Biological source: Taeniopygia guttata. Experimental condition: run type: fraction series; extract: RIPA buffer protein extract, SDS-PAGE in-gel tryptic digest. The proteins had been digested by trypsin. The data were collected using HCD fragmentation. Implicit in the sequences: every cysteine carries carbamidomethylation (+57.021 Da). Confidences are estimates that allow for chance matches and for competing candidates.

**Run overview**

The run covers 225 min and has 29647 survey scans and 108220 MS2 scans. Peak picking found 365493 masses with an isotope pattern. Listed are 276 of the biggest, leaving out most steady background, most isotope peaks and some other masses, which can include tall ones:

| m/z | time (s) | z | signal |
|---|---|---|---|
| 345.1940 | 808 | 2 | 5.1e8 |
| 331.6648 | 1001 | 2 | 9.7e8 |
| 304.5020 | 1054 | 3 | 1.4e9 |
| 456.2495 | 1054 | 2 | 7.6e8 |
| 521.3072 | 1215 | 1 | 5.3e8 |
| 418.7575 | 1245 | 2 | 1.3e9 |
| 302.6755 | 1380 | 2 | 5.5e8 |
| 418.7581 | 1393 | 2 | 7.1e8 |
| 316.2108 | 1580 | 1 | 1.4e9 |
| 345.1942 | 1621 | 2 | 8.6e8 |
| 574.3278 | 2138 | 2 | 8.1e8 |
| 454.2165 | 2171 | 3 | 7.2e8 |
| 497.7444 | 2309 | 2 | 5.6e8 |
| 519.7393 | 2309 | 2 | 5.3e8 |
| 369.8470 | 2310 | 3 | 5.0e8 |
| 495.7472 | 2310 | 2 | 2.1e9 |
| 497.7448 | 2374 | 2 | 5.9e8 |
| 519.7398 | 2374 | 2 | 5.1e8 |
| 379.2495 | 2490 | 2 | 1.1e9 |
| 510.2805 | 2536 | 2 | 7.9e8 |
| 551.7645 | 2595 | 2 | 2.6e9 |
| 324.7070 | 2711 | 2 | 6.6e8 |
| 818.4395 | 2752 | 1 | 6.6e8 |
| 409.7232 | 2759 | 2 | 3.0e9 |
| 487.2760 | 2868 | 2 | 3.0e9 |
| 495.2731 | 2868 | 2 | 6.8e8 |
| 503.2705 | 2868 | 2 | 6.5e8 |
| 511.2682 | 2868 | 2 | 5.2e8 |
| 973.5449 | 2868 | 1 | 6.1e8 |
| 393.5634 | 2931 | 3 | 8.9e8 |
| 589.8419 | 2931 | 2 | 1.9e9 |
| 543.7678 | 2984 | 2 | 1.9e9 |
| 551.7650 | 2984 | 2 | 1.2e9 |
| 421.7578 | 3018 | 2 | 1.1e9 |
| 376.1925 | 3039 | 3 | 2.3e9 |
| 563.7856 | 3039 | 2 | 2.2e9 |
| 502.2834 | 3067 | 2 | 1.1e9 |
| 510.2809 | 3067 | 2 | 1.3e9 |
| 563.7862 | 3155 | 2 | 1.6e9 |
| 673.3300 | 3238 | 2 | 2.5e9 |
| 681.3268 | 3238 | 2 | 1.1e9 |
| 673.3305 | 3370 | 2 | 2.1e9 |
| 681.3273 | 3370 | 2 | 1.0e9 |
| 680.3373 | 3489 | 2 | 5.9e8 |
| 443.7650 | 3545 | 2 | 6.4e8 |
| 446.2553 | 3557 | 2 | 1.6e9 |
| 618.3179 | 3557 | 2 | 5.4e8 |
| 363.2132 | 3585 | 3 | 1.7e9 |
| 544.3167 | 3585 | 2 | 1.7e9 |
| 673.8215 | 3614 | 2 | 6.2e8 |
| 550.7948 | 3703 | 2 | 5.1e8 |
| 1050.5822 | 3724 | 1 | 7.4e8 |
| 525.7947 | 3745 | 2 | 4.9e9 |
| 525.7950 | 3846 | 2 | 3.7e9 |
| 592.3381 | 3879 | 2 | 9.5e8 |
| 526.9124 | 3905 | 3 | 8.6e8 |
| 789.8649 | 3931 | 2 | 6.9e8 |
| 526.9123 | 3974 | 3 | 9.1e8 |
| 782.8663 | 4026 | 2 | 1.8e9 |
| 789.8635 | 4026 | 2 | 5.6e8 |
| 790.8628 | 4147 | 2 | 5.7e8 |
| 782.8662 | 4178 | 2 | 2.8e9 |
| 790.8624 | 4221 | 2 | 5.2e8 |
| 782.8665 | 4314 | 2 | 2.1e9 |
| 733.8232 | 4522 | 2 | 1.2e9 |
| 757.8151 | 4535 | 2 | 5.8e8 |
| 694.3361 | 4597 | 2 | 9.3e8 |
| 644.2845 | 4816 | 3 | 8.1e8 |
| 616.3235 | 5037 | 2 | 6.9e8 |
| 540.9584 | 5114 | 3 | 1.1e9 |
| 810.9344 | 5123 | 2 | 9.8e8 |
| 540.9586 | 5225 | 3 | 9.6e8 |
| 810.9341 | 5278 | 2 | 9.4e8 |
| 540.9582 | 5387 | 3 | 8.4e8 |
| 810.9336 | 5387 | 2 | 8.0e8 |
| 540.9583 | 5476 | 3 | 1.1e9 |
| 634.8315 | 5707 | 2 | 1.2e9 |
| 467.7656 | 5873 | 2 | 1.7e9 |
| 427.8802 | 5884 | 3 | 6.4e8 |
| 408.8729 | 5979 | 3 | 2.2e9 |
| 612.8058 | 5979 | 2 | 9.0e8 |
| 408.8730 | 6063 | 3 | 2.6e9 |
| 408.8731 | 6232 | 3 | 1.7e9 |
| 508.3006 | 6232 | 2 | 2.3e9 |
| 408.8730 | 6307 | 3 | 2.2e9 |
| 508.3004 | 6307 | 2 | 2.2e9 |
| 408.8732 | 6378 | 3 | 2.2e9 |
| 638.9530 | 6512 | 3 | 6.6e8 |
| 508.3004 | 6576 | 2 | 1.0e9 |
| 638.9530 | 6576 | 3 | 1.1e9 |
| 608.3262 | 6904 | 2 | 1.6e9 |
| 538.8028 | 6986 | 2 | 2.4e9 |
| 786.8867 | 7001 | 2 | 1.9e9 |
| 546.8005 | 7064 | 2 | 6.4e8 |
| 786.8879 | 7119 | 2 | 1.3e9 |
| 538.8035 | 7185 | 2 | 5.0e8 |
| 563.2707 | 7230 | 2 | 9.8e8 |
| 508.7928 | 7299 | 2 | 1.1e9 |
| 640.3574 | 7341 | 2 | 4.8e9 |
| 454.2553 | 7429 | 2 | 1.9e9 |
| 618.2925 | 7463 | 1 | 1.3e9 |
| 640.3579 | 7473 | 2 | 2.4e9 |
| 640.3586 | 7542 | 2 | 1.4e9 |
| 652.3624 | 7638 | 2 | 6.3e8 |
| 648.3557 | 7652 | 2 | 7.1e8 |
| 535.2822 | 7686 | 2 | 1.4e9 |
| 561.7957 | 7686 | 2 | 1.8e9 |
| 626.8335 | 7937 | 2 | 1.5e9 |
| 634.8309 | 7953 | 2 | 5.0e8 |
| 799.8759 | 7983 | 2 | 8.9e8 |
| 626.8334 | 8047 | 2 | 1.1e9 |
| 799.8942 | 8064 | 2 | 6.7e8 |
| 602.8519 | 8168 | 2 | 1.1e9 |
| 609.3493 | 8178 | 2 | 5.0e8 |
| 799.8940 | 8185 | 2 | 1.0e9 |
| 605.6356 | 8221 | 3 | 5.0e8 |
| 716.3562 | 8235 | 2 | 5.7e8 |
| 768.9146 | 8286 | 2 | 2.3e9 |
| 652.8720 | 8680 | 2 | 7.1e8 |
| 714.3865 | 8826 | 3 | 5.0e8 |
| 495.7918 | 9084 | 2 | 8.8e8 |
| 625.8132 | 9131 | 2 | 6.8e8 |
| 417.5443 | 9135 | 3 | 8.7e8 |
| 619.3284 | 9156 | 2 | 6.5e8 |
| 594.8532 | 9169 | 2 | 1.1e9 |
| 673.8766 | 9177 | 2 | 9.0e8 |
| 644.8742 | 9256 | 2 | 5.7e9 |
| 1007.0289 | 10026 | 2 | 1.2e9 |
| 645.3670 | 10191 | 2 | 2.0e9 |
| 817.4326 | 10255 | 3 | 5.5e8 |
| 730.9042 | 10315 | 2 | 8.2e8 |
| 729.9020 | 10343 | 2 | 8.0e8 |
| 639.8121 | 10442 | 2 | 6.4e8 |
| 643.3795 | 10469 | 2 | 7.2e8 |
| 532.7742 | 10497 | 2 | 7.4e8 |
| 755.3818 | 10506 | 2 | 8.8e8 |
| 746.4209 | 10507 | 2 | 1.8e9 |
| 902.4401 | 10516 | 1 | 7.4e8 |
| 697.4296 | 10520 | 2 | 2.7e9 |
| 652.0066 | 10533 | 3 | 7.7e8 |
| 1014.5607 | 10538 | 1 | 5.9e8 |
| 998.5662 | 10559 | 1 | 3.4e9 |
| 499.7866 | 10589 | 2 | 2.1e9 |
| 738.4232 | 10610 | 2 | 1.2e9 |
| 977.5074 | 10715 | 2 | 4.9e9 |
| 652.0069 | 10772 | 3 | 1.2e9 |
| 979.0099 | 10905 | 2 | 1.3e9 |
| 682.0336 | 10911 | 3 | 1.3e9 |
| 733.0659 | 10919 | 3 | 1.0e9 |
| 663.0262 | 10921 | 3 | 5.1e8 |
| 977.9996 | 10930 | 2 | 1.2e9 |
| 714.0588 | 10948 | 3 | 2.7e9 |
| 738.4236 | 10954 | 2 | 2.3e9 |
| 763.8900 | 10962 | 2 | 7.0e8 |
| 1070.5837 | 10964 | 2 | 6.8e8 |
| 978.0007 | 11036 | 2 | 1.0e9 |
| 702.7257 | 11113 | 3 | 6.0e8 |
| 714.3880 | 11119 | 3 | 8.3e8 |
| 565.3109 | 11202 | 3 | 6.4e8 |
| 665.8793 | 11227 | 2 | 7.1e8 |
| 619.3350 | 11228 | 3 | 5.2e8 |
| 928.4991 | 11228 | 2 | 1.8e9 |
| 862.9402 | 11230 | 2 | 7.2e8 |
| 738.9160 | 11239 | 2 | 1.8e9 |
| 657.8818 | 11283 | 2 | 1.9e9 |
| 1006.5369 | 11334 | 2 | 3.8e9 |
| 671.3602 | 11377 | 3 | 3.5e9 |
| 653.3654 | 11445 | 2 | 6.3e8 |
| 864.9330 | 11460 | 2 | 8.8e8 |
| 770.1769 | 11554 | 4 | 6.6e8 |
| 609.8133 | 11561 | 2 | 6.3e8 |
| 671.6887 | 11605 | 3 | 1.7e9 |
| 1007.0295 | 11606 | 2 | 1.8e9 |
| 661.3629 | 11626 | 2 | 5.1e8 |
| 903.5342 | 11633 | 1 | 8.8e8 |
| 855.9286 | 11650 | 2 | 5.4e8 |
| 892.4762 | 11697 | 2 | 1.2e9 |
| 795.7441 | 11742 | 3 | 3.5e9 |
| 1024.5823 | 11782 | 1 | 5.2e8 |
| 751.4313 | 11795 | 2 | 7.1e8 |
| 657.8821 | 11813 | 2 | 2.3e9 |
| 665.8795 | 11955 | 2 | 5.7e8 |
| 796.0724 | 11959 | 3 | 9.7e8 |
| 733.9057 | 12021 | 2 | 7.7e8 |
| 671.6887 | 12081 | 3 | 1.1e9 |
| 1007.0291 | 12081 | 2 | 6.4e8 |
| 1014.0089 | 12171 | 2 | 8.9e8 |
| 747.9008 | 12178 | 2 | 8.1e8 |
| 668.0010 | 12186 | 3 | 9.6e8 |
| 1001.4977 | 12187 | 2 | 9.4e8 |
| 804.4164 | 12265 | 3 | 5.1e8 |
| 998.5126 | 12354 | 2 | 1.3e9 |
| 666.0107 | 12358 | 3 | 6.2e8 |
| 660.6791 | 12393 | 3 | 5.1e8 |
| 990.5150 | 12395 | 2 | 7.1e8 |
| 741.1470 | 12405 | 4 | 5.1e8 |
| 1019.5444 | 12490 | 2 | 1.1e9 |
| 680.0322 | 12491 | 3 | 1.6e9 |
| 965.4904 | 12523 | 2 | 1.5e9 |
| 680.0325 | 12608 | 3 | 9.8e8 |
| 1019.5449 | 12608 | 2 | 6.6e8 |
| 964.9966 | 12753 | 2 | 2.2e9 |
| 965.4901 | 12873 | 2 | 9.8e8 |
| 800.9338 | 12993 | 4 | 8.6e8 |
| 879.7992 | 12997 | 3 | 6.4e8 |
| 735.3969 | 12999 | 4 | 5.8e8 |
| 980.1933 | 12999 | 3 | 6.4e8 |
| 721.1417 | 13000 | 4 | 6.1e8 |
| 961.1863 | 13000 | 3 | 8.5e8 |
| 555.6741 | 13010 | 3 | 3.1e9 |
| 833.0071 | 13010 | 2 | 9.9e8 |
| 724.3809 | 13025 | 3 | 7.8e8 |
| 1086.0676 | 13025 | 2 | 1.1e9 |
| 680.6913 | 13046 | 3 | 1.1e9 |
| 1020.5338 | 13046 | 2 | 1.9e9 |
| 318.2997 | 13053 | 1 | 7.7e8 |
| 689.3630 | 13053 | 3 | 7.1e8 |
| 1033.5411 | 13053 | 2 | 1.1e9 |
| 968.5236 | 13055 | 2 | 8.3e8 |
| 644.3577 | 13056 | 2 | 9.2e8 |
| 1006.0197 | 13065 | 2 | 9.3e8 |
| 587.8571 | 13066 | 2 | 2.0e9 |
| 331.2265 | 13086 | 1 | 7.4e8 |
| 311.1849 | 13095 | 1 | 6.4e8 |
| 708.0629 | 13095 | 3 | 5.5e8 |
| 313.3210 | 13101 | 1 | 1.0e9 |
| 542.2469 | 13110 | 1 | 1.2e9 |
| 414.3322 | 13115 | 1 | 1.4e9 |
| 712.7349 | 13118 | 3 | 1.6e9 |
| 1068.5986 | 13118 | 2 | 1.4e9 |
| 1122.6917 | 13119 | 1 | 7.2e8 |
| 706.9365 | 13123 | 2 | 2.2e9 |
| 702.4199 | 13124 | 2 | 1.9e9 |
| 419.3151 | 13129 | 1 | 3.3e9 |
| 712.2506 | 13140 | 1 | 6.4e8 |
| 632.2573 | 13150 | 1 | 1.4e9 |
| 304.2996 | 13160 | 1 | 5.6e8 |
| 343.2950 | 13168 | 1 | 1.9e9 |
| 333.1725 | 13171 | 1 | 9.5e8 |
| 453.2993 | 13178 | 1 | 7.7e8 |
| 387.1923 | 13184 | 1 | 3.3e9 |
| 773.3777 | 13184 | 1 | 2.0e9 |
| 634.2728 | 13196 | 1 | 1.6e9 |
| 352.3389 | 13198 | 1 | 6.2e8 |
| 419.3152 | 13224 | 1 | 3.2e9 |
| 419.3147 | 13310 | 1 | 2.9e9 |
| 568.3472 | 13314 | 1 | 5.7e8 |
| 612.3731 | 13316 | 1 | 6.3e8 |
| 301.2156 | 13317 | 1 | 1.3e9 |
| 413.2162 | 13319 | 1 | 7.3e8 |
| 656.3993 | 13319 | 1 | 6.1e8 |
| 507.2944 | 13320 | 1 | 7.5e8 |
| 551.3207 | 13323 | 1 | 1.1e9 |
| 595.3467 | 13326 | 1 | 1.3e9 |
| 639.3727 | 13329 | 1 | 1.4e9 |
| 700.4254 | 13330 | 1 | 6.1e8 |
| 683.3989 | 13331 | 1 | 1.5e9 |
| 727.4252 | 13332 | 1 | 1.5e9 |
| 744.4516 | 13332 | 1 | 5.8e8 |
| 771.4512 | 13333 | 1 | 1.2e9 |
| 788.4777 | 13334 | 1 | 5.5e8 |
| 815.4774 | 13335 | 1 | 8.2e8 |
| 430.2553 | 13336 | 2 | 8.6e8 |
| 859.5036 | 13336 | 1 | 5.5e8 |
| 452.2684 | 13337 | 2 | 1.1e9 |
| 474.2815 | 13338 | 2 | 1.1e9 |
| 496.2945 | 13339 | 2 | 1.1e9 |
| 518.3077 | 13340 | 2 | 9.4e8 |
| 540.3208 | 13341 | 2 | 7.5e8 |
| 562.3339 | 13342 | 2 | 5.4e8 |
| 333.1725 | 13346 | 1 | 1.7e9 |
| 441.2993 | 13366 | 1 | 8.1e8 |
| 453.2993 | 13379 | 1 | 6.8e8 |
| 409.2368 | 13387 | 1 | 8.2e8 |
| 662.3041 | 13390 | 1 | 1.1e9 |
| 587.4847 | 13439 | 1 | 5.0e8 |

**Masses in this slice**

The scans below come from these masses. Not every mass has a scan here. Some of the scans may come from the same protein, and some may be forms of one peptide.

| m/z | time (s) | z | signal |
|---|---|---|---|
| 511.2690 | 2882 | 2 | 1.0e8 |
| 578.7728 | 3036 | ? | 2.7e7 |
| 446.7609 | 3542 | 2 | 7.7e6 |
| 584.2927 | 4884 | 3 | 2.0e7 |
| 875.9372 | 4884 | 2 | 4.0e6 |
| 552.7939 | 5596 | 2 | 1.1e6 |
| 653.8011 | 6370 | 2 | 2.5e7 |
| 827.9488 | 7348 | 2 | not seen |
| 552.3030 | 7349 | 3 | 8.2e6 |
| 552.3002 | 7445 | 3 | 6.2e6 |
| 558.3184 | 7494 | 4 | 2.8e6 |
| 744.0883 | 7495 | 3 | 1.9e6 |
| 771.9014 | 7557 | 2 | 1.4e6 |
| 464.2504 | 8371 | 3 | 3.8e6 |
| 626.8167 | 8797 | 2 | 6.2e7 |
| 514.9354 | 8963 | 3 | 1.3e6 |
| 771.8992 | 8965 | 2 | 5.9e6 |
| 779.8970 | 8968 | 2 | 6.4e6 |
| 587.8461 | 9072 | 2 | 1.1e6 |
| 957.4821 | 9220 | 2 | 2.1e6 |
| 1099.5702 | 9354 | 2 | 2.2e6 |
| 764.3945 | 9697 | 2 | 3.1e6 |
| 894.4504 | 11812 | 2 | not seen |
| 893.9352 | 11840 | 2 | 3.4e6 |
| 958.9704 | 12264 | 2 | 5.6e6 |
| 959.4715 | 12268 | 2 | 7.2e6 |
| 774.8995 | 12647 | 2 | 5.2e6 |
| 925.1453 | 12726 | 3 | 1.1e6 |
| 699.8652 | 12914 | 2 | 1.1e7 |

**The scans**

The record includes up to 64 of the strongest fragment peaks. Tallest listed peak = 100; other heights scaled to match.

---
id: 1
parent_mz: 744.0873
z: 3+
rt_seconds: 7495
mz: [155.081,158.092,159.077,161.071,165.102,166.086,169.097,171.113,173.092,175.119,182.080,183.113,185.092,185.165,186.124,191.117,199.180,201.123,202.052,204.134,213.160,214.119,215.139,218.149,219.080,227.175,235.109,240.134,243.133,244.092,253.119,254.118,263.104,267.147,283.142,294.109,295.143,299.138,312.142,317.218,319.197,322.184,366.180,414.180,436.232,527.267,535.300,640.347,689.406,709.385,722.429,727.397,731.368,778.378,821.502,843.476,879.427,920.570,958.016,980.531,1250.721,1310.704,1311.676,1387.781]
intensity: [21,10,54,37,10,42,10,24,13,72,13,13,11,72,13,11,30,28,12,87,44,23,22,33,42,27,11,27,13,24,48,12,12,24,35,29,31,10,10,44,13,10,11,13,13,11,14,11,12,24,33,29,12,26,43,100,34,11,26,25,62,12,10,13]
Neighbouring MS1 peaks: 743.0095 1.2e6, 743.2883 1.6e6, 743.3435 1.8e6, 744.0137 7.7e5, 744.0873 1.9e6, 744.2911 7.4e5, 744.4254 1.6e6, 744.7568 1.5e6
Peak labels: y8 = 843.476, y2 = 204.134, b14 = 1250.721, y3 = 317.218, b9 = 821.502, b8 = 722.429, y9 = 980.531, internal-GVG = 214.119, y2-H2O = 186.124, internal-PGCV = 414.180, b15 = 1387.781, y13 = 1310.704, y6 = 689.406, internal-PGCVL = 527.267, b10 = 920.570, internal-PGCVLL = 640.347
Plausible peptides:
1. RPGVGVGVVVTSAAHPGCVLLGK	high, 90%
From: Nucleotide triphosphate diphosphatase NUDT15 (NUDT15, A0A674GDK1)

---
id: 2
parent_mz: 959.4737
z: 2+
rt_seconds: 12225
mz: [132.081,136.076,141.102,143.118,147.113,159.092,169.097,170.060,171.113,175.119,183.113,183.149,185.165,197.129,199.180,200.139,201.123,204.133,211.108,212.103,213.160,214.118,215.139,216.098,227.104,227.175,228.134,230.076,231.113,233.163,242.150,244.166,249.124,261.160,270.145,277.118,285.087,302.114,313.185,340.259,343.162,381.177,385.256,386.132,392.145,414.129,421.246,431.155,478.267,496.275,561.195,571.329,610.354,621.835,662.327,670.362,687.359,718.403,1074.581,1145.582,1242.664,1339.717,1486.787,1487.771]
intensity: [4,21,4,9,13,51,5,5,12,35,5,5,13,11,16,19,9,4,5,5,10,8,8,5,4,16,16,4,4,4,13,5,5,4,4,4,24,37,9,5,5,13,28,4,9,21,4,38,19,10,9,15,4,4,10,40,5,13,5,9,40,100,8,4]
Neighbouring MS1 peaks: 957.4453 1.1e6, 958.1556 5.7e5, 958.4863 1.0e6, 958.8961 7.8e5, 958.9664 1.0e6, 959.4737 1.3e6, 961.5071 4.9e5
Peak labels: y11 = 1339.717, immonium W = 159.092, y11^2 = 670.362, y10 = 1242.664, b3 = 431.155, b2 = 302.114, y1 = 175.119, y3 = 385.256, y4 = 571.329, internal-PPAD = 381.177, y5 = 718.403, internal-QL = 242.150, internal-DEF = 392.145, y12 = 1486.787, internal-PA = 169.097, y8 = 1074.581, internal-EF-CO = 249.124, internal-PA-CO = 141.102, internal-LF-CO = 233.163, internal-LF = 261.160, y10^2 = 621.835, internal-EF = 277.118
Plausible peptides:
1. WDEFPPADQLFWPLR via the M+1 peak	very high, 99%
From: Nucleotide triphosphate diphosphatase NUDT15 (NUDT15, A0A674GDK1)

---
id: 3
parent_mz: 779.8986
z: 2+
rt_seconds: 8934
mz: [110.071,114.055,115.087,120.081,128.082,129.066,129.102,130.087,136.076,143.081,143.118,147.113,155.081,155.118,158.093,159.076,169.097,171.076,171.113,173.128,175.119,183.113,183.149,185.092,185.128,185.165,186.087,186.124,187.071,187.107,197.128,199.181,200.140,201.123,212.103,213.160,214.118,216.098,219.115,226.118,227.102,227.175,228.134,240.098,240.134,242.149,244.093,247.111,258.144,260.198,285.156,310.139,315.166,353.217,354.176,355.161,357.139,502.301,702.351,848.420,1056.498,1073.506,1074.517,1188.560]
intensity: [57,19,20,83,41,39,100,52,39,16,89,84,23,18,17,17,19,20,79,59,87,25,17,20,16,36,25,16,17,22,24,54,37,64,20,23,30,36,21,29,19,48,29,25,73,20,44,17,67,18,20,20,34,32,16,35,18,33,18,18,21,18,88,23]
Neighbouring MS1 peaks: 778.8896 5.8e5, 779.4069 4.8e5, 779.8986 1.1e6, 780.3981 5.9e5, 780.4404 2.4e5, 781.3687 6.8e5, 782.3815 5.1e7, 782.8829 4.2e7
Peak labels: y1-H2O = 129.102, a2 = 143.118, y8 = 1074.517, y1 = 147.113, b2 = 171.113, b3-H2O = 240.134, b3 = 258.144, y1-NH3 = 130.087, internal-PEQ = 355.161, internal-SLN = 315.166, y4 = 502.301, b4-H2O = 353.217, y9 = 1188.560, y8-H2O = 1056.498, y2 = 260.198, y6 = 848.420
Plausible peptides:
1. GISLNPEQW[Dioxidation]NQLK	high, 85%
From: Activated RNA polymerase II transcriptional coactivator p15 (SUB1, A0A674HLR3)

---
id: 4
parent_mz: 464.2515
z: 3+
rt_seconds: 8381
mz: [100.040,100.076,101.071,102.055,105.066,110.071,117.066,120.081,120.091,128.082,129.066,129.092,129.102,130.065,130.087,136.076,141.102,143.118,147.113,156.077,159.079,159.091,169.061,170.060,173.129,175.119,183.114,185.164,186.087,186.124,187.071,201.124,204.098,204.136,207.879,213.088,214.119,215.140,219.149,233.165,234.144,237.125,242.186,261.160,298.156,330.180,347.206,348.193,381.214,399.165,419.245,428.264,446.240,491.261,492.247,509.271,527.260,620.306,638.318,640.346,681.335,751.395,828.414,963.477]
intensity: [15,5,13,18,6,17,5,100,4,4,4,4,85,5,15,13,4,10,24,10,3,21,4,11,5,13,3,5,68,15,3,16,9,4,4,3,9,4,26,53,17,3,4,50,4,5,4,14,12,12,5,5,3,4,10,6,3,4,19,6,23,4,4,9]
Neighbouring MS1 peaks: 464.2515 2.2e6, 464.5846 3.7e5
Peak labels: immonium F = 120.081, y1-H2O = 129.102, y1 = 147.113, immonium W = 159.091, y5 = 638.318, immonium E = 102.055, y2 = 234.144, y1-NH3 = 130.087, immonium Q = 101.071, internal-WPD = 399.165, y3 = 381.214, y4-NH3 = 492.247, y8 = 963.477, y4 = 509.271, b5 = 640.346, b3 = 428.264, y4-H2O = 491.261, y6 = 751.395, b2 = 242.186, y5-H2O = 620.306, internal-KWPD = 527.260
Plausible peptides:
1. LKWPDLEQFSK	very high, 99%
From: Carboxypeptidase (SCPEP1, H0ZH07)

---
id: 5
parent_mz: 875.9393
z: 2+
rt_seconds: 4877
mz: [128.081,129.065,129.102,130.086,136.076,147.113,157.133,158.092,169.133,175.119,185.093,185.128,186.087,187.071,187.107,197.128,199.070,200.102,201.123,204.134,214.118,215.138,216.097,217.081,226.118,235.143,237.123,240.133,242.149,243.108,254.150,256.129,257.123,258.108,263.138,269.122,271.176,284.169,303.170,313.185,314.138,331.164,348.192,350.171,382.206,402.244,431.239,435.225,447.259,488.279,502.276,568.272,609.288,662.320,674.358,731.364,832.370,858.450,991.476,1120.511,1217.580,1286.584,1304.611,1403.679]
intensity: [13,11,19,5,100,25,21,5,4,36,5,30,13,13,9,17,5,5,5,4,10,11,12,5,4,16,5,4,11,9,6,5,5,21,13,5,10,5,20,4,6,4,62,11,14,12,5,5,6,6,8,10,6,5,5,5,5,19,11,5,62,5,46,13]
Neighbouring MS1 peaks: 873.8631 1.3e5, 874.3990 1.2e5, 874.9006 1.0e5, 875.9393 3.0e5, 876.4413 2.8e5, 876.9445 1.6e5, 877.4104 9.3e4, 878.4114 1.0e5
Peak labels: immonium Y = 136.076, y11 = 1217.580, b3 = 348.192, y12 = 1304.611, b2 = 185.128, y1 = 147.113, a2 = 157.133, y1-H2O = 129.102, internal-YV-CO = 235.143, y13 = 1403.679, internal-YV = 263.138, internal-YVS = 350.171, y9 = 991.476, internal-VS = 187.107, y4 = 502.276, y11^2 = 609.288, b4 = 447.259, y2 = 284.169, internal-ES = 217.081, y10 = 1120.511, y1-NH3 = 130.086, y6 = 674.358, y3 = 431.239, internal-SP = 185.093, internal-ES-H2O = 199.070, y12-H2O = 1286.584
Plausible peptides:
1. ALYVSPESTETAAFHK	very high, 99%
From: Carboxypeptidase (SCPEP1, H0ZH07)

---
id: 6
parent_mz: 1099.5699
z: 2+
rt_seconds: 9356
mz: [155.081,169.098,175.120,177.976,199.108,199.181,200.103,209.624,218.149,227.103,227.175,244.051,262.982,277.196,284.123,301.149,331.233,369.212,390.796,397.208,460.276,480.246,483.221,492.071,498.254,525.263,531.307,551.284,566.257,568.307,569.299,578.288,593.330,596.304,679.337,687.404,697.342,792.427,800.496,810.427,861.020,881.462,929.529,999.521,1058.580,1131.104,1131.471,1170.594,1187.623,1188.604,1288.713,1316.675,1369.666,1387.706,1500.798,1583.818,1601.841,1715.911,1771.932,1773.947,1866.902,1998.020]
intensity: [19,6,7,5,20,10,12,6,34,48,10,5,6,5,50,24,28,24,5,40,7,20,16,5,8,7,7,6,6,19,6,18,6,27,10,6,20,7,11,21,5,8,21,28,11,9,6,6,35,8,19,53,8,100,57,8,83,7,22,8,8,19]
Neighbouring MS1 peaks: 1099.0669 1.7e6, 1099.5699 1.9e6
Peak labels: none
Plausible peptides: unknown

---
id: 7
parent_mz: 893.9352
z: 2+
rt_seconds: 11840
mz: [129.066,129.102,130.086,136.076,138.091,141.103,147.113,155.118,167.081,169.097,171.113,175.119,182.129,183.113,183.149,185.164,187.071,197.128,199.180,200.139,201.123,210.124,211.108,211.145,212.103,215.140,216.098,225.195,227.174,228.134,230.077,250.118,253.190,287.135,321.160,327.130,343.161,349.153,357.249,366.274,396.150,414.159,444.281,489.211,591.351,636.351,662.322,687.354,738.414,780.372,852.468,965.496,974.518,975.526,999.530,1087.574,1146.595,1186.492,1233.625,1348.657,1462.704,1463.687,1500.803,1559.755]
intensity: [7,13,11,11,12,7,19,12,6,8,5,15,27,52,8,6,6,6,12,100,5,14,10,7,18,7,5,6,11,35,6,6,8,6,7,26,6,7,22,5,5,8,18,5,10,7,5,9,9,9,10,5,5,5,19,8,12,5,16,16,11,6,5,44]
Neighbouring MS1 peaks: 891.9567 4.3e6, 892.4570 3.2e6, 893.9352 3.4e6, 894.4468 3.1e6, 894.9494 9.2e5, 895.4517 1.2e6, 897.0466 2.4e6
Peak labels: a2 = 200.139, y13 = 1559.755, b2 = 228.134, internal-PND = 327.130, y3 = 357.249, y8 = 999.530, y1 = 147.113, internal-PN = 212.103, y4 = 444.281, y11 = 1348.657, y10 = 1233.625, b2-H2O = 210.124, y1-H2O = 129.102, y9 = 1146.595, y1-NH3 = 130.086, y12 = 1462.704, y5 = 591.351, y7 = 852.468, b2-NH3 = 211.108, y13^2 = 780.372, y6 = 738.414, internal-PI-CO = 183.149, internal-PNDS = 414.159, internal-PI = 211.145, internal-ND = 230.077, internal-VP = 197.128
Plausible peptides:
1. QVPNDSFFNFFSPIK	high, 90%
From: Nucleosome assembly protein 1 like 4 (NAP1L4, A0A674GAL1)

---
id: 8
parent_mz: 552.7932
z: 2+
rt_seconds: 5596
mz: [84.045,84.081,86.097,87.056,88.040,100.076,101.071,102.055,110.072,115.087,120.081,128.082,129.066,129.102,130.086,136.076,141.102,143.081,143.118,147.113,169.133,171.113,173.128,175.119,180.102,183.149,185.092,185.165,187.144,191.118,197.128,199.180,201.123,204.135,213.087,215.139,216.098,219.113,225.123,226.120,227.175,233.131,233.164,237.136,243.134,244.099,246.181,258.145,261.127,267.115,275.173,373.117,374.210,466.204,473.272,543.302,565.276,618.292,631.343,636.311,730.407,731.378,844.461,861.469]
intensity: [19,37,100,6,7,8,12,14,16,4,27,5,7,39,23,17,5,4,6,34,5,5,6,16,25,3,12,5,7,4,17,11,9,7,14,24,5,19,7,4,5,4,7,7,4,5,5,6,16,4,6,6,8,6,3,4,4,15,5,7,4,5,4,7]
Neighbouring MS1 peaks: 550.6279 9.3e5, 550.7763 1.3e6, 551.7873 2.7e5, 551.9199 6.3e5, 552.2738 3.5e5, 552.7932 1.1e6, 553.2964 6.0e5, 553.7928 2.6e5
Peak labels: immonium L/I = 86.097, y1-H2O = 129.102, immonium K-NH3 = 84.081, y1 = 147.113, y1-NH3 = 130.086, b2-CH4SO = 197.128, b2 = 261.127, y5 = 618.292, b3 = 374.210, immonium D = 88.040, internal-PDC = 373.117, y6 = 731.378, y2 = 246.181, y7 = 844.461, a2 = 233.131
Plausible peptides:
1. LM[Oxidation]IIPDCVK	very high, 99%
From: Carboxypeptidase (SCPEP1, H0ZH07)

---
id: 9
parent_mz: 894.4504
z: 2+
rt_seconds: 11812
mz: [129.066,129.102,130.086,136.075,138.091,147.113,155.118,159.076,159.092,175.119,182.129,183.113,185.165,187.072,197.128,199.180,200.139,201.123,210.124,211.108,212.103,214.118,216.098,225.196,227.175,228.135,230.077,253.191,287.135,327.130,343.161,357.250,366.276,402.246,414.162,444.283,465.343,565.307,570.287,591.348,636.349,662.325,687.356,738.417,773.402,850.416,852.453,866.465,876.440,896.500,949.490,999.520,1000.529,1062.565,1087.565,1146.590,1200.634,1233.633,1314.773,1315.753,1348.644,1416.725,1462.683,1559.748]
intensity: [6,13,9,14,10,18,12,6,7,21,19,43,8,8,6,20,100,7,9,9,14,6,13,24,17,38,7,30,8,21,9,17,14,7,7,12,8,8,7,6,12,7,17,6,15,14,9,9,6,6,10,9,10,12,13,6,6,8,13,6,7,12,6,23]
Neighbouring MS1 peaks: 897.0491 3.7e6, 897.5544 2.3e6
Peak labels: a2 = 200.139, b2 = 228.135, y13 = 1559.748, internal-PND = 327.130, y1 = 147.113, y3 = 357.250, y1-H2O = 129.102, y4 = 444.283, y8 iso1 = 1000.529, y1-NH3 = 130.086, b2-H2O = 210.124, b2-NH3 = 211.108, y8 = 999.520, y7 = 852.453, y10 = 1233.633, internal-PNDS = 414.162, y11 = 1348.644, y9 = 1146.590, y5 = 591.348, y12 = 1462.683, y6 = 738.417
Plausible peptides:
1. QVPNDSFFNFFSPIK via the M+1 peak	very high, 99%
From: Nucleosome assembly protein 1 like 4 (NAP1L4, A0A674GAL1)

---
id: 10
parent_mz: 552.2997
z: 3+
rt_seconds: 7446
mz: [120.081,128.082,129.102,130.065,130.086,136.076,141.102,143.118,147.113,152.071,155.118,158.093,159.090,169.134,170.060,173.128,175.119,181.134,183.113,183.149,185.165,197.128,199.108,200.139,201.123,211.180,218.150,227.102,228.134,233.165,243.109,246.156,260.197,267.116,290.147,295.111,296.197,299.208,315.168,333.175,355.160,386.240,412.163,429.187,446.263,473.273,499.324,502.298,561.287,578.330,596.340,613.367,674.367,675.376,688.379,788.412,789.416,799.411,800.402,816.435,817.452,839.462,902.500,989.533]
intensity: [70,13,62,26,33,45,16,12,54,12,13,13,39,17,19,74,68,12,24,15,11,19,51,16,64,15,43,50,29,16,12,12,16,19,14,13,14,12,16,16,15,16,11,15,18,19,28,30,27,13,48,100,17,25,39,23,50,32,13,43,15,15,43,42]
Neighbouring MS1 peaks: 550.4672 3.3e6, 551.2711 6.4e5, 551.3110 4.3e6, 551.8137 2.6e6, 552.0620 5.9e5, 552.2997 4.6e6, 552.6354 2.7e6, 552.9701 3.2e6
Compared with scan 3, the neutral mass is about 96.09 Da heavier. The peaks in common include scan 3's y1, y2 and y4.
Peak labels: b6 = 613.367, y1-H2O = 129.102, y1 = 147.113, b6-NH3 = 596.340, y6 = 816.435, immonium W = 159.090, y5 = 688.379, y1-NH3 = 130.086, y6-NH3 = 799.411, y4 = 502.298, b5 = 499.324, b4 = 386.240, internal-SLN = 315.168, y2 = 260.197, b3-H2O^2 = 141.102, internal-PEQ = 355.160, b8 = 839.462, internal-QWN = 429.187, b3 = 299.208
Plausible peptides:
1. KGISLNPEQWNQLK	very high, 99%
From: Activated RNA polymerase II transcriptional coactivator p15 (SUB1, A0A674HLR3)

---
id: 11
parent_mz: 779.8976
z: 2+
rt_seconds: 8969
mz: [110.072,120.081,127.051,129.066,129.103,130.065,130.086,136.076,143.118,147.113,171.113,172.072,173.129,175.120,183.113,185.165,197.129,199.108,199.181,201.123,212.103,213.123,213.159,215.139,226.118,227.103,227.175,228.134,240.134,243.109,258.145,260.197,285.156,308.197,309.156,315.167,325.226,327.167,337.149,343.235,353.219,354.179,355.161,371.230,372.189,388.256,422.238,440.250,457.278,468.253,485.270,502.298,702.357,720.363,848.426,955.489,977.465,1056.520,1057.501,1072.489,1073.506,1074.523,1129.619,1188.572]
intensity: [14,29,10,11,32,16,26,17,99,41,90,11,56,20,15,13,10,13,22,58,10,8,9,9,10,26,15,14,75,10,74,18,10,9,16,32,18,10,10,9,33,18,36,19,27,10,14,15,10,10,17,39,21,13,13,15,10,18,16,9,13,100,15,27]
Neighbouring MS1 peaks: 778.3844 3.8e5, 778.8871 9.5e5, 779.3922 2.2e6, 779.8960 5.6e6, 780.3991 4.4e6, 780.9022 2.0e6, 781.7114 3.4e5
The same precursor as scan 3. Shared peaks include scan 3's b2, b3, y1, y2, y4, y6, y8 and y9.
Peak labels: y8 = 1074.523, a2 = 143.118, b2 = 171.113, b3-H2O = 240.134, b3 = 258.145, internal-IS = 201.123, internal-IS-CO = 173.129, y1 = 147.113, y4 = 502.298, internal-PEQ = 355.161, b4-H2O = 353.219, internal-SLN = 315.167, y1-H2O = 129.103, y9 = 1188.572, internal-PE = 227.103, y1-NH3 = 130.086, b4 = 371.230, y8-H2O = 1056.520, y2 = 260.197, b5 = 485.270, b9 = 1057.501, internal-IS-H2O = 183.113, internal-LN = 228.134, y5 = 720.363, internal-PE-CO = 199.108, y6 = 848.426, internal-NQ = 243.109, internal-NP = 212.103, internal-PEQ-H2O = 337.149, y7 = 977.465, a5 = 457.278, y3 = 388.256, a4 = 343.235
Plausible peptides:
1. GISLNPEQW[Dioxidation]NQLK	high, 90%
From: Activated RNA polymerase II transcriptional coactivator p15 (SUB1, A0A674HLR3)

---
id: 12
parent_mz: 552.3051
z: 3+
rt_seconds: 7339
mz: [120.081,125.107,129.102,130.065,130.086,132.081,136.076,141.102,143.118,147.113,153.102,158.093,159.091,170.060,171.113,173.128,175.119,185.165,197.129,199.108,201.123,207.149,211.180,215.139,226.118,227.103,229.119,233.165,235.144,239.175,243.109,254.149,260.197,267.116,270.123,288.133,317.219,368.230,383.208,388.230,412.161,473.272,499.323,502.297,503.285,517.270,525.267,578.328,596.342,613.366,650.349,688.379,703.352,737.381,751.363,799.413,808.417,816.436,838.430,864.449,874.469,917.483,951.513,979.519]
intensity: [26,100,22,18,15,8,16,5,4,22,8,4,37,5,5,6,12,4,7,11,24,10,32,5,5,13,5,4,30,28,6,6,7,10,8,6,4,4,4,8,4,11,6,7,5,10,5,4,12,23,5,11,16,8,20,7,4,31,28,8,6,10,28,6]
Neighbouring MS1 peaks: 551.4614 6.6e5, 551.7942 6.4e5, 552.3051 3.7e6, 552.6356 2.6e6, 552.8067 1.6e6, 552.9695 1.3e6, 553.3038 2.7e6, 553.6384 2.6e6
Same precursor as scan 10, but 2 min earlier. Recurring here: scan 10's b5, b6, y1, y2, y4, y5 and y6.
Peak labels: immonium W = 159.091, y6 = 816.436, b6 = 613.366, y1-H2O = 129.102, y1 = 147.113, y1-NH3 = 130.086, b6-NH3 = 596.342, y5 = 688.379, y2 = 260.197, y6-NH3 = 799.413, y4 = 502.297, b5 = 499.323, b3-H2O^2 = 141.102, b4-H2O = 368.230
Plausible peptides:
1. KGISLNPEQWNQLK	very high, 99%
From: Activated RNA polymerase II transcriptional coactivator p15 (SUB1, A0A674HLR3)

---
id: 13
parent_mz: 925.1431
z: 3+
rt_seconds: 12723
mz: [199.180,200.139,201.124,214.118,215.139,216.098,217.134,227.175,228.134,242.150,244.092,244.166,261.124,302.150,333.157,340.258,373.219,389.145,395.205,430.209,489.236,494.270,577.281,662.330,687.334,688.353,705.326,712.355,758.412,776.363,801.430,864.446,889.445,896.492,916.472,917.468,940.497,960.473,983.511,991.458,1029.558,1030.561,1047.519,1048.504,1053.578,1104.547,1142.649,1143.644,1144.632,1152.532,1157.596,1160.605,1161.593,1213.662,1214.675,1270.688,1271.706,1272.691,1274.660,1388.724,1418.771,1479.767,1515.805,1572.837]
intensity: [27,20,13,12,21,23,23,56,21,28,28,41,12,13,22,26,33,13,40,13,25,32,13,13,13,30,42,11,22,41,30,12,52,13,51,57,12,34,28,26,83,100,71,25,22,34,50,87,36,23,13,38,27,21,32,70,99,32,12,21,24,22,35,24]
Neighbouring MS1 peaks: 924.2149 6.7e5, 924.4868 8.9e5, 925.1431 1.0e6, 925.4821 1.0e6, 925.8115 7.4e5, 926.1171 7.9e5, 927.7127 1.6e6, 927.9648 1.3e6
Peak labels: y10 = 1047.519, y8 = 889.445, y6 = 705.326, y2 = 244.166, y7 = 776.363, y11 = 1160.605, y9 = 960.473, b11 = 1053.578, y9-CH4SO = 896.492, b10 = 940.497
Plausible peptides:
1. SGEKPLLGGTLMEDAILSAIAAM[Oxidation]NEPK via the M+1 peak	high, 90%
From: Heterochromatin protein 1-binding protein 3 (HP1BP3, A0A674HNI1)

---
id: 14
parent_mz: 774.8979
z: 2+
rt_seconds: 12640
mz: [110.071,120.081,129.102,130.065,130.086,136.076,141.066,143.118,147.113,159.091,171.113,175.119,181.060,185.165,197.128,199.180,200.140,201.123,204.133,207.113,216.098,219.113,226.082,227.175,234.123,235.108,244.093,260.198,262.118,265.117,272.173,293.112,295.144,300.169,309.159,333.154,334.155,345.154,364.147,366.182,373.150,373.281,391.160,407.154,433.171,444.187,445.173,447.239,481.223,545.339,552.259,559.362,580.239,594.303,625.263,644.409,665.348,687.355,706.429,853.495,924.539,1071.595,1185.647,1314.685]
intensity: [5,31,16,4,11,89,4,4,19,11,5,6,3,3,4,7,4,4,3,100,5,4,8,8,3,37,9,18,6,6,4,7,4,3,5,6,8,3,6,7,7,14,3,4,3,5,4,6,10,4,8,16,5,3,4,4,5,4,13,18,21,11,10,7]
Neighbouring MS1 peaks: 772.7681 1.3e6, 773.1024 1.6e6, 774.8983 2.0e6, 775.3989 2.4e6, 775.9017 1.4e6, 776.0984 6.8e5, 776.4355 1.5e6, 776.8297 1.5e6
Peak labels: a2 = 207.113, immonium Y = 136.076, b2 = 235.108, immonium F = 120.081, y7 = 924.539, y1 = 147.113, y2 = 260.198, y6 = 853.495, y4 = 559.362, y1-H2O = 129.102, y3 = 373.281, y5 = 706.429, immonium W = 159.091, y1-NH3 = 130.086, y8 = 1071.595, y9 = 1185.647, internal-FFW = 481.223, internal-EN = 244.093, internal-FW = 334.155, internal-IL = 227.175, internal-EN-H2O = 226.082, internal-AFFW = 552.259, internal-IL-CO = 199.180, y10 = 1314.685, internal-ENF-H2O = 373.150, internal-YE = 293.112, internal-FAF = 366.182, internal-NFA = 333.154, internal-NF = 262.118, internal-FWI = 447.239, b3 = 364.147, internal-YE-CO = 265.117, internal-EN-CO = 216.098, internal-YEN = 407.154, b5 = 625.263, internal-WI-CO = 272.173, internal-FA = 219.113, internal-FF = 295.144, internal-NF-CO = 234.123, internal-FFWI = 594.303, internal-WI = 300.169, internal-ENF = 391.160
Plausible peptides:
1. AYENFAFFWILK	very high, 99%
From: Carboxypeptidase (SCPEP1, H0ZH07)

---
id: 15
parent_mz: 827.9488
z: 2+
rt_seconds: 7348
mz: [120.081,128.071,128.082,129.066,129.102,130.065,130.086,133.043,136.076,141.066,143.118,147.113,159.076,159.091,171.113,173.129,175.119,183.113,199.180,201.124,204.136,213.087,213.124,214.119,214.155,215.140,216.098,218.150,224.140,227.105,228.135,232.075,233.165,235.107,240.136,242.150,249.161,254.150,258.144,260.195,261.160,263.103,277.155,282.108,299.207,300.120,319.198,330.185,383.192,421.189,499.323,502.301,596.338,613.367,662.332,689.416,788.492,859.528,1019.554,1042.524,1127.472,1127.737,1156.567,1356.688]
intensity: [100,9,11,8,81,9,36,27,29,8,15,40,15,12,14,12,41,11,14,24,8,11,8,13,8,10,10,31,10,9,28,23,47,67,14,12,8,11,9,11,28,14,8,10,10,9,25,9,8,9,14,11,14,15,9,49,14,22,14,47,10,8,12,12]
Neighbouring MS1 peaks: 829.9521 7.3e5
Same neutral mass as scan 10, at another charge, but 2 min earlier. The peaks in common include scan 10's b3, b5, b6, y1, y2 and y4.
Peak labels: y1-H2O = 129.102, y8 = 1042.524, y1 = 147.113, y1-NH3 = 130.086, b6 = 613.367, b6-NH3 = 596.338, b5 = 499.323, y11 = 1356.688, immonium W = 159.091, y9 = 1156.567, y4 = 502.301, y2 = 260.195, b3 = 299.207
Plausible peptides:
1. KGISLNPEQWNQLK	high, 90%
From: Activated RNA polymerase II transcriptional coactivator p15 (SUB1, A0A674HLR3)

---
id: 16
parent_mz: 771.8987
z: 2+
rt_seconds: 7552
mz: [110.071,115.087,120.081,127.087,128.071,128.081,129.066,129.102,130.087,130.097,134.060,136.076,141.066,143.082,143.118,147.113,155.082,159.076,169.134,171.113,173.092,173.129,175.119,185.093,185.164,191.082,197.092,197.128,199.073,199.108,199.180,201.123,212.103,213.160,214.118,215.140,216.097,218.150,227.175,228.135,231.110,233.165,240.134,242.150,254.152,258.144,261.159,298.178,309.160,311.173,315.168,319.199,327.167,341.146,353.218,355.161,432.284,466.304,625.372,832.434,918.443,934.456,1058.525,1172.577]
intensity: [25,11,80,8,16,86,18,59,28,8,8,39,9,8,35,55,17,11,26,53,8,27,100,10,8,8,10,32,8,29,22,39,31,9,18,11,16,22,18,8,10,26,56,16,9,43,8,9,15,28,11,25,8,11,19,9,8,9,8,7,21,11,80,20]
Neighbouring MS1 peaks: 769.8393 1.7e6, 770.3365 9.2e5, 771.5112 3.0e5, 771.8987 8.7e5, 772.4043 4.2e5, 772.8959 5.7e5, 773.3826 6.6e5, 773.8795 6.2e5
Against scan 11, the neutral mass is about 16.00 Da lighter. The peaks in common include that scan's b2, b3 and y1. Shifted by that mass: that scan's y6 to 832.434, y8 to 1058.525, y9 to 1172.577.
Peak labels: y8 = 1058.525, y1-H2O = 129.102, b3-H2O = 240.134, y1 = 147.113, b2 = 171.113, b3 = 258.144, a2 = 143.118, y1-NH3 = 130.087, y9 = 1172.577, b4-H2O = 353.218, internal-NPE = 341.146, internal-SLN = 315.168, internal-PEQ = 355.161, y6 = 832.434
Plausible peptides:
1. GISLNPEQW[Oxidation]NQLK	moderate, 70%
From: Activated RNA polymerase II transcriptional coactivator p15 (SUB1, A0A674HLR3), if the peptide is right

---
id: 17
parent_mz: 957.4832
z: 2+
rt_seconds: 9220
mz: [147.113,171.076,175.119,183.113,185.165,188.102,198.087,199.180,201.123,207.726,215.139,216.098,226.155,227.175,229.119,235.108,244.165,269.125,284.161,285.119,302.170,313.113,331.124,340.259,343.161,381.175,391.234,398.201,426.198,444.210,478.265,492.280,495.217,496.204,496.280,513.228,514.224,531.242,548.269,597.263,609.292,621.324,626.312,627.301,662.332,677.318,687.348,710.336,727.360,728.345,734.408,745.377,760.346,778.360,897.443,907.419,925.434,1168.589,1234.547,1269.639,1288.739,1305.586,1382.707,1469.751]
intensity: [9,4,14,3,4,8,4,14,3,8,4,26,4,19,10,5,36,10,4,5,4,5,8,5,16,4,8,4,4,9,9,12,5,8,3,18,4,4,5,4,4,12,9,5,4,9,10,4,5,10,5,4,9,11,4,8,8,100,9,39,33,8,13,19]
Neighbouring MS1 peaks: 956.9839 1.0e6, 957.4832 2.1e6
Peak labels: y10 = 1168.589, y11 = 1269.639, y2 = 244.165, internal-NT = 216.098, y13 = 1469.751, b5-H2O = 513.228, b3 = 343.161, y4 = 492.280, y5 = 621.324, b7-NH3 = 728.345, b2 = 229.119, b4 = 444.210, b6-H2O = 626.312, internal-PSSYIE = 677.318, y1 = 147.113, internal-NT-CO = 188.102, internal-DNT = 331.124, y3 = 391.234, internal-DNT-H2O = 313.113, y6 = 734.408, b6-NH3 = 627.301, internal-PSSYI = 548.269, b7-H2O = 727.360, internal-LT = 215.139, b7 = 745.377, b5 = 531.242, internal-TSL-H2O = 284.161, internal-NT-H2O = 198.087, b4-H2O = 426.198, internal-TSL = 302.170, y2-H2O = 226.155, a2 = 201.123
Plausible peptides:
1. LDNTSLTPSSYIETFPK via the M+1 peak	very high, 99%
From: Nucleosome assembly protein 1 like 4 (NAP1L4, A0A674GAL1)

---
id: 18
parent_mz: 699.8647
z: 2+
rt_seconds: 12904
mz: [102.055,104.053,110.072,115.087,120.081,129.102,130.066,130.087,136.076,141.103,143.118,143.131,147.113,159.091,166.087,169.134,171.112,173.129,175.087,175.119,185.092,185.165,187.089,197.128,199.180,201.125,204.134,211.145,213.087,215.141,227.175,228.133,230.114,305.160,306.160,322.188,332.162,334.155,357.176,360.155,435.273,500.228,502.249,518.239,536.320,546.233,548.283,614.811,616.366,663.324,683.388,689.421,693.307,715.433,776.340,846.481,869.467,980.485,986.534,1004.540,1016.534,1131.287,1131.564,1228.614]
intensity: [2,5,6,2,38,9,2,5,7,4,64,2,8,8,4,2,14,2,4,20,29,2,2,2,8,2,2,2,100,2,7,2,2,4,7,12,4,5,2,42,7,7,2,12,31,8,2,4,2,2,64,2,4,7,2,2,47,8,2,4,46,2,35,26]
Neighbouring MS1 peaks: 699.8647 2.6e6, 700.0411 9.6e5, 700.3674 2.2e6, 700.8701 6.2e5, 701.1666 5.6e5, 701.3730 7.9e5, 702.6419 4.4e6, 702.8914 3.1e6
Peak labels: internal-PD = 213.087, a2 = 143.118, y5 = 683.388, y6 = 869.467, y7 = 1016.534, internal-PDF = 360.155, immonium F = 120.081, y8 = 1131.564, y4 = 536.320, internal-PD-CO = 185.092, y9 = 1228.614, y1 = 175.119, b2 = 171.112, y2 = 322.188, immonium W = 159.091, internal-PDFW = 546.233, internal-FW-CO = 306.160, y3 = 435.273, internal-FW = 334.155, y2-NH3 = 305.160, y9^2 = 614.811, internal-PDFWF = 693.307, internal-TI-H2O = 197.128, internal-TI = 215.141, internal-IP = 211.145
Plausible peptides:
1. GIPDFWFTIFR	very high, 99%
From: Nucleosome assembly protein 1 like 4 (NAP1L4, A0A674GAL1)
Likely co-fragmented peptide: APLHEIFDGIGTMVQEVLK, charge 3, m/z 699.71; its peaks: y1 = 147.113, b5 = 548.283, y5 = 616.366, y6 = 715.433, y7 = 846.481, b9 = 980.485, y9 = 1004.540

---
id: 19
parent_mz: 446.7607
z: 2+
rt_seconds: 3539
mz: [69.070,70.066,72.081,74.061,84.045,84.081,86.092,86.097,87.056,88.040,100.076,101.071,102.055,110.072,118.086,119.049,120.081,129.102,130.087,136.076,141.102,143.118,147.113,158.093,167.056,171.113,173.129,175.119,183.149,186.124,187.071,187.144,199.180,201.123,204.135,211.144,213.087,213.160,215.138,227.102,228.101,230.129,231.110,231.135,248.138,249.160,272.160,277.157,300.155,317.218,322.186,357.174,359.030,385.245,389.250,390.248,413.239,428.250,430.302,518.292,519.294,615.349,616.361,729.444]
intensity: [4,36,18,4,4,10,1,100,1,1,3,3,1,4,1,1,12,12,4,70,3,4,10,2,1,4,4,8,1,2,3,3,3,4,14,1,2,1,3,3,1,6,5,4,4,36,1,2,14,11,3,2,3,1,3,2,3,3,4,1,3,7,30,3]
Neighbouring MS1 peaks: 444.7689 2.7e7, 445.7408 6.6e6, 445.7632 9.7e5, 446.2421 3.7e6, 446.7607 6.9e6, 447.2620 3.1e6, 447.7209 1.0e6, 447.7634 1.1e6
Peak labels: immonium L/I = 86.097, immonium Y = 136.076, a2 = 249.160, y6 = 616.361, y2 = 204.135, internal-GLE = 300.155, y1-H2O = 129.102, y3 = 317.218, y1 = 147.113, immonium K-NH3 = 84.081, immonium E-H2O = 84.045, y1-NH3 = 130.087, internal-LG = 171.113, internal-LG-CO = 143.118, internal-LGLE = 413.239, y7 = 729.444, y4-H2O = 428.250, y2-H2O = 186.124, b2 = 277.157, immonium E = 102.055
Plausible peptides:
1. YLGLEIGK	low, 55%
From: Uncharacterized protein (A0A674H708), if the peptide is right

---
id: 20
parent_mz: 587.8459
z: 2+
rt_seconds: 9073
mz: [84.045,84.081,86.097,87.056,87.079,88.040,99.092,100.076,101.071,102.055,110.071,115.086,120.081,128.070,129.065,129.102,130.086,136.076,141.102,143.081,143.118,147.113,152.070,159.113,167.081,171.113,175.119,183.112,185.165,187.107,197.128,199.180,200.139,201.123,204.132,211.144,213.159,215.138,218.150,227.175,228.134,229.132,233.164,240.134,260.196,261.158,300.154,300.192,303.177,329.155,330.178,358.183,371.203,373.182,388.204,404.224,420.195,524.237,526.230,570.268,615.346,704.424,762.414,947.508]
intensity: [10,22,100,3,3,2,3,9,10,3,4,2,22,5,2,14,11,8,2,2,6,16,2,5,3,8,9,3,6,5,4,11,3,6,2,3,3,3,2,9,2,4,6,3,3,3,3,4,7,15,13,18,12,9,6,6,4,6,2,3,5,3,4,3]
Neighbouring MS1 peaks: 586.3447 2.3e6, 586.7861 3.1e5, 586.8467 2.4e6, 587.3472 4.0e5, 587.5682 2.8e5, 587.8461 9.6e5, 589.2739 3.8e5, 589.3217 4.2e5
Peak labels: immonium L/I = 86.097, immonium F = 120.081, immonium E-H2O = 84.045, y1 = 175.119, b2 = 187.107, a2 = 159.113, y5 = 615.346, y6 = 762.414, b3 = 300.192, immonium E = 102.055
Plausible peptides:
1. SVLLFPTIER	low, 55%
From: Lipid droplet-associated hydrolase (LDAH, H0ZSG1), if the peptide is right

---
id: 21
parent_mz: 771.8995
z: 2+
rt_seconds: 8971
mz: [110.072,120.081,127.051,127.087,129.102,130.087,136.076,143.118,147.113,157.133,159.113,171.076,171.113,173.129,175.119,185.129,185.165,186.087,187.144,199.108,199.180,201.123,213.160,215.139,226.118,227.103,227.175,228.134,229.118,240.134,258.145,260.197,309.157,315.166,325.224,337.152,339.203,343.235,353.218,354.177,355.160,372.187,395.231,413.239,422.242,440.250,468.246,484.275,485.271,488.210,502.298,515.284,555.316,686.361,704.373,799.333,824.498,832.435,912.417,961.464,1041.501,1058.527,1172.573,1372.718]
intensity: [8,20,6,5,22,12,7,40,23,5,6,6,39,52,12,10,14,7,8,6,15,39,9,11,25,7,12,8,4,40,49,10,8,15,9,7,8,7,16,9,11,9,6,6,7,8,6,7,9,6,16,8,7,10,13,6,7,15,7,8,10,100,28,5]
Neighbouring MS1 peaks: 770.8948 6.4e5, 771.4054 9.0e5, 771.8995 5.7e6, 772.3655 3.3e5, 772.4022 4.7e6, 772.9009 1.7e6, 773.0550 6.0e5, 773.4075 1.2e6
Compared with scan 11, this peptide measures about 16.00 Da lighter. Shared peaks include that scan's b2, b3, b5, y1, y2 and y4. Shifted by that mass: that scan's b9 to 1041.501, y5 to 704.373, y6 to 832.435, y8 to 1058.527, y9 to 1172.573.
Peak labels: y8 = 1058.527, internal-IS-CO = 173.129, b3 = 258.145, a2 = 143.118, b3-H2O = 240.134, b2 = 171.113, internal-IS = 201.123, y9 = 1172.573, y1 = 147.113, y1-H2O = 129.102, b4-H2O = 353.218, y4 = 502.298, internal-SLN = 315.166, y6 = 832.435, y5 = 704.373, y1-NH3 = 130.087, internal-PEQ = 355.160, y2 = 260.197, b9 = 1041.501, b5 = 485.271, internal-LN = 228.134, internal-PE = 227.103, internal-PEQ-H2O = 337.152, b5-NH3 = 468.246, internal-PE-CO = 199.108, internal-PEQW[Oxidation]NQ = 799.333
Plausible peptides:
1. GISLNPEQW[Oxidation]NQLK	high, 90%
From: Activated RNA polymerase II transcriptional coactivator p15 (SUB1, A0A674HLR3)

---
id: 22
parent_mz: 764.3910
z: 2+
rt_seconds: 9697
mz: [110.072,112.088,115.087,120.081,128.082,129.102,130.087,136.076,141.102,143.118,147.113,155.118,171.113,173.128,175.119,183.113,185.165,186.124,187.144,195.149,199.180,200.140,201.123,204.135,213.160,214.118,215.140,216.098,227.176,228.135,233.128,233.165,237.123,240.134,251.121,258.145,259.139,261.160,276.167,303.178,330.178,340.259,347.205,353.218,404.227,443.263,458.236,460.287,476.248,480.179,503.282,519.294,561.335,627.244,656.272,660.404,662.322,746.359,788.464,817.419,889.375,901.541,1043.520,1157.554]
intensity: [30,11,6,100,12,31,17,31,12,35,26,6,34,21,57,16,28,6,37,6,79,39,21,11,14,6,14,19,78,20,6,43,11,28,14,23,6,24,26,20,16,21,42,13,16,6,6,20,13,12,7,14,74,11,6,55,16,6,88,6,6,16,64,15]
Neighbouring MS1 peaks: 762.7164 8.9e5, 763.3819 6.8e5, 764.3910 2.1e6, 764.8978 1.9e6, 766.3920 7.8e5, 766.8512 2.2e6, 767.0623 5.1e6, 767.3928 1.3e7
Peak labels: y8 = 1043.520, a2 = 143.118, b2 = 171.113, y1-H2O = 129.102, b3-H2O = 240.134, y1 = 147.113, b3 = 258.145, y1-NH3 = 130.087, y9 = 1157.554, b4-H2O = 353.218, y4 = 503.282, y6 = 817.419
Plausible peptides:
1. GISLNPEQWNQ[Deamidated]LK	low, 50%
2. GISLNPEQWN[Deamidated]QLK	low, 45%
These differ only in where the modification sits.
From: Activated RNA polymerase II transcriptional coactivator p15 (SUB1, A0A674HLR3)

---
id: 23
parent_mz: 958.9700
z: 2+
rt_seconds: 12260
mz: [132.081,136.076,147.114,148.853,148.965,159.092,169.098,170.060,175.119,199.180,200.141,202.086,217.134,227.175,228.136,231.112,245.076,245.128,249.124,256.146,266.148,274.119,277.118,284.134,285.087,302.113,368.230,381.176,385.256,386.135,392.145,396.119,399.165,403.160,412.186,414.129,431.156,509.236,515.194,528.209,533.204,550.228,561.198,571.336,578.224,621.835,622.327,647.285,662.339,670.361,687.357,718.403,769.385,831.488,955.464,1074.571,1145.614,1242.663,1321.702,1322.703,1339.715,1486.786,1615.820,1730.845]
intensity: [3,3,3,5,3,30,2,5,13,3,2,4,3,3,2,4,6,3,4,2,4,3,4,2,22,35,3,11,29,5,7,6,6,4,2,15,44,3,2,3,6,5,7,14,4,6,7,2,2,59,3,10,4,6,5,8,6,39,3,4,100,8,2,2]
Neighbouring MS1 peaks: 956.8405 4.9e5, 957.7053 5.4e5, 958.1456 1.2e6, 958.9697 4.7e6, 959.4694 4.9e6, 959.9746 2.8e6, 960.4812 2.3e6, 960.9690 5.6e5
Peak labels: y11 = 1339.715, y11^2 = 670.361, b3 = 431.156, y10 = 1242.663, b2 = 302.113, immonium W = 159.092, y3 = 385.256, y4 = 571.336, y1 = 175.119, internal-PPAD = 381.176, y5 = 718.403, y8 = 1074.571, y12 = 1486.786, internal-DEF = 392.145, internal-DE = 245.076, y6 = 831.488, y10^2 = 621.835, y9 = 1145.614, a4 = 550.228, a3 = 403.160, b4 = 578.224, internal-EF-CO = 249.124, internal-EF = 277.118, y11-H2O iso1 = 1322.703, internal-PPA = 266.148, internal-FP-CO = 217.134, y3-NH3 = 368.230, a2 = 274.119, internal-PPADQ = 509.236, internal-FP = 245.128, y11-H2O = 1321.702, internal-PA = 169.098, y13 = 1615.820, y14 = 1730.845
Plausible peptides:
1. WDEFPPADQLFWPLR	very high, 99%
From: Nucleotide triphosphate diphosphatase NUDT15 (NUDT15, A0A674GDK1)

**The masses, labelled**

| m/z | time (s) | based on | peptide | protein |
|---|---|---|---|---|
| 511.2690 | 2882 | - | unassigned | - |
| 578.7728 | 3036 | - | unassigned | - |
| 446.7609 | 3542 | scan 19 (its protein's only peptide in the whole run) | YLGLEIGK (uncertain) | Uncharacterized protein (A0A674H708), if the peptide is right (rests on one peptide) |
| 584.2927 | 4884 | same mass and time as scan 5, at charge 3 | ALYVSPESTETAAFHK | SCPEP1 |
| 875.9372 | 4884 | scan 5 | ALYVSPESTETAAFHK | SCPEP1 |
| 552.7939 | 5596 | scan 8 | LM[Oxidation]IIPDCVK | SCPEP1 |
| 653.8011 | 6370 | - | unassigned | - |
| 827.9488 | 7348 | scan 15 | KGISLNPEQWNQLK | SUB1 |
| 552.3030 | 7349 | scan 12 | KGISLNPEQWNQLK | SUB1 |
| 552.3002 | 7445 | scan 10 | KGISLNPEQWNQLK | SUB1 |
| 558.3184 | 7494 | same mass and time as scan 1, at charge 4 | RPGVGVGVVVTSAAHPGCVLLGK | NUDT15 |
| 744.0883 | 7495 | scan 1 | RPGVGVGVVVTSAAHPGCVLLGK | NUDT15 |
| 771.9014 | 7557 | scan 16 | GISLNPEQW[Oxidation]NQLK (uncertain) | SUB1, if the peptide is right |
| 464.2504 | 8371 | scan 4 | LKWPDLEQFSK | SCPEP1 |
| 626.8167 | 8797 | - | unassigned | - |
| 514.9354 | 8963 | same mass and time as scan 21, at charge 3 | GISLNPEQW[Oxidation]NQLK | SUB1 |
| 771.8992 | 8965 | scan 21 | GISLNPEQW[Oxidation]NQLK | SUB1 |
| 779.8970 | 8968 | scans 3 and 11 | GISLNPEQW[Dioxidation]NQLK | SUB1 |
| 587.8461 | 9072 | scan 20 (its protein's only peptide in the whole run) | SVLLFPTIER (uncertain) | LDAH, if the peptide is right (rests on one peptide) |
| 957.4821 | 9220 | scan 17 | LDNTSLTPSSYIETFPK via the M+1 peak | NAP1L4 |
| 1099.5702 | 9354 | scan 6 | unassigned | - |
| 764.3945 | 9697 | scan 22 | GISLNPEQWNQ[Deamidated]LK (site uncertain) | SUB1 |
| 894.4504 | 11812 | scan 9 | QVPNDSFFNFFSPIK via the M+1 peak | NAP1L4 |
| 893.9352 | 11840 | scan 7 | QVPNDSFFNFFSPIK | NAP1L4 |
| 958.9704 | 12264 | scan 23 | WDEFPPADQLFWPLR | NUDT15 |
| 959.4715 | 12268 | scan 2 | WDEFPPADQLFWPLR via the M+1 peak | NUDT15 |
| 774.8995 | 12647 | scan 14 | AYENFAFFWILK | SCPEP1 |
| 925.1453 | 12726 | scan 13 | SGEKPLLGGTLMEDAILSAIAAM[Oxidation]NEPK via the M+1 peak | HP1BP3 |
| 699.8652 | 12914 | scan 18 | GIPDFWFTIFR | NAP1L4 |

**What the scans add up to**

- Scans 1, 2 and 23: 2 peptides of Nucleotide triphosphate diphosphatase NUDT15 (NUDT15, A0A674GDK1). These scans cover residues 10-32 and 115-129 of its 165 residues.
- Scans 3, 10, 11, 12, 15, 21 and 22: 2 peptides of Activated RNA polymerase II transcriptional coactivator p15 (SUB1, A0A674HLR3). These scans cover residues 100-113 of its 117 residues. Scan 16 may belong here too.
- Scans 4, 5, 8 and 14: 4 peptides of Carboxypeptidase (SCPEP1, H0ZH07). These scans cover residues 309-317, 374-384 and 389-416 of its 441 residues.
- Scans 7, 9, 17 and 18: 3 peptides of Nucleosome assembly protein 1 like 4 (NAP1L4, A0A674GAL1). These scans cover residues 42-58, 151-161 and 276-290 of its 379 residues.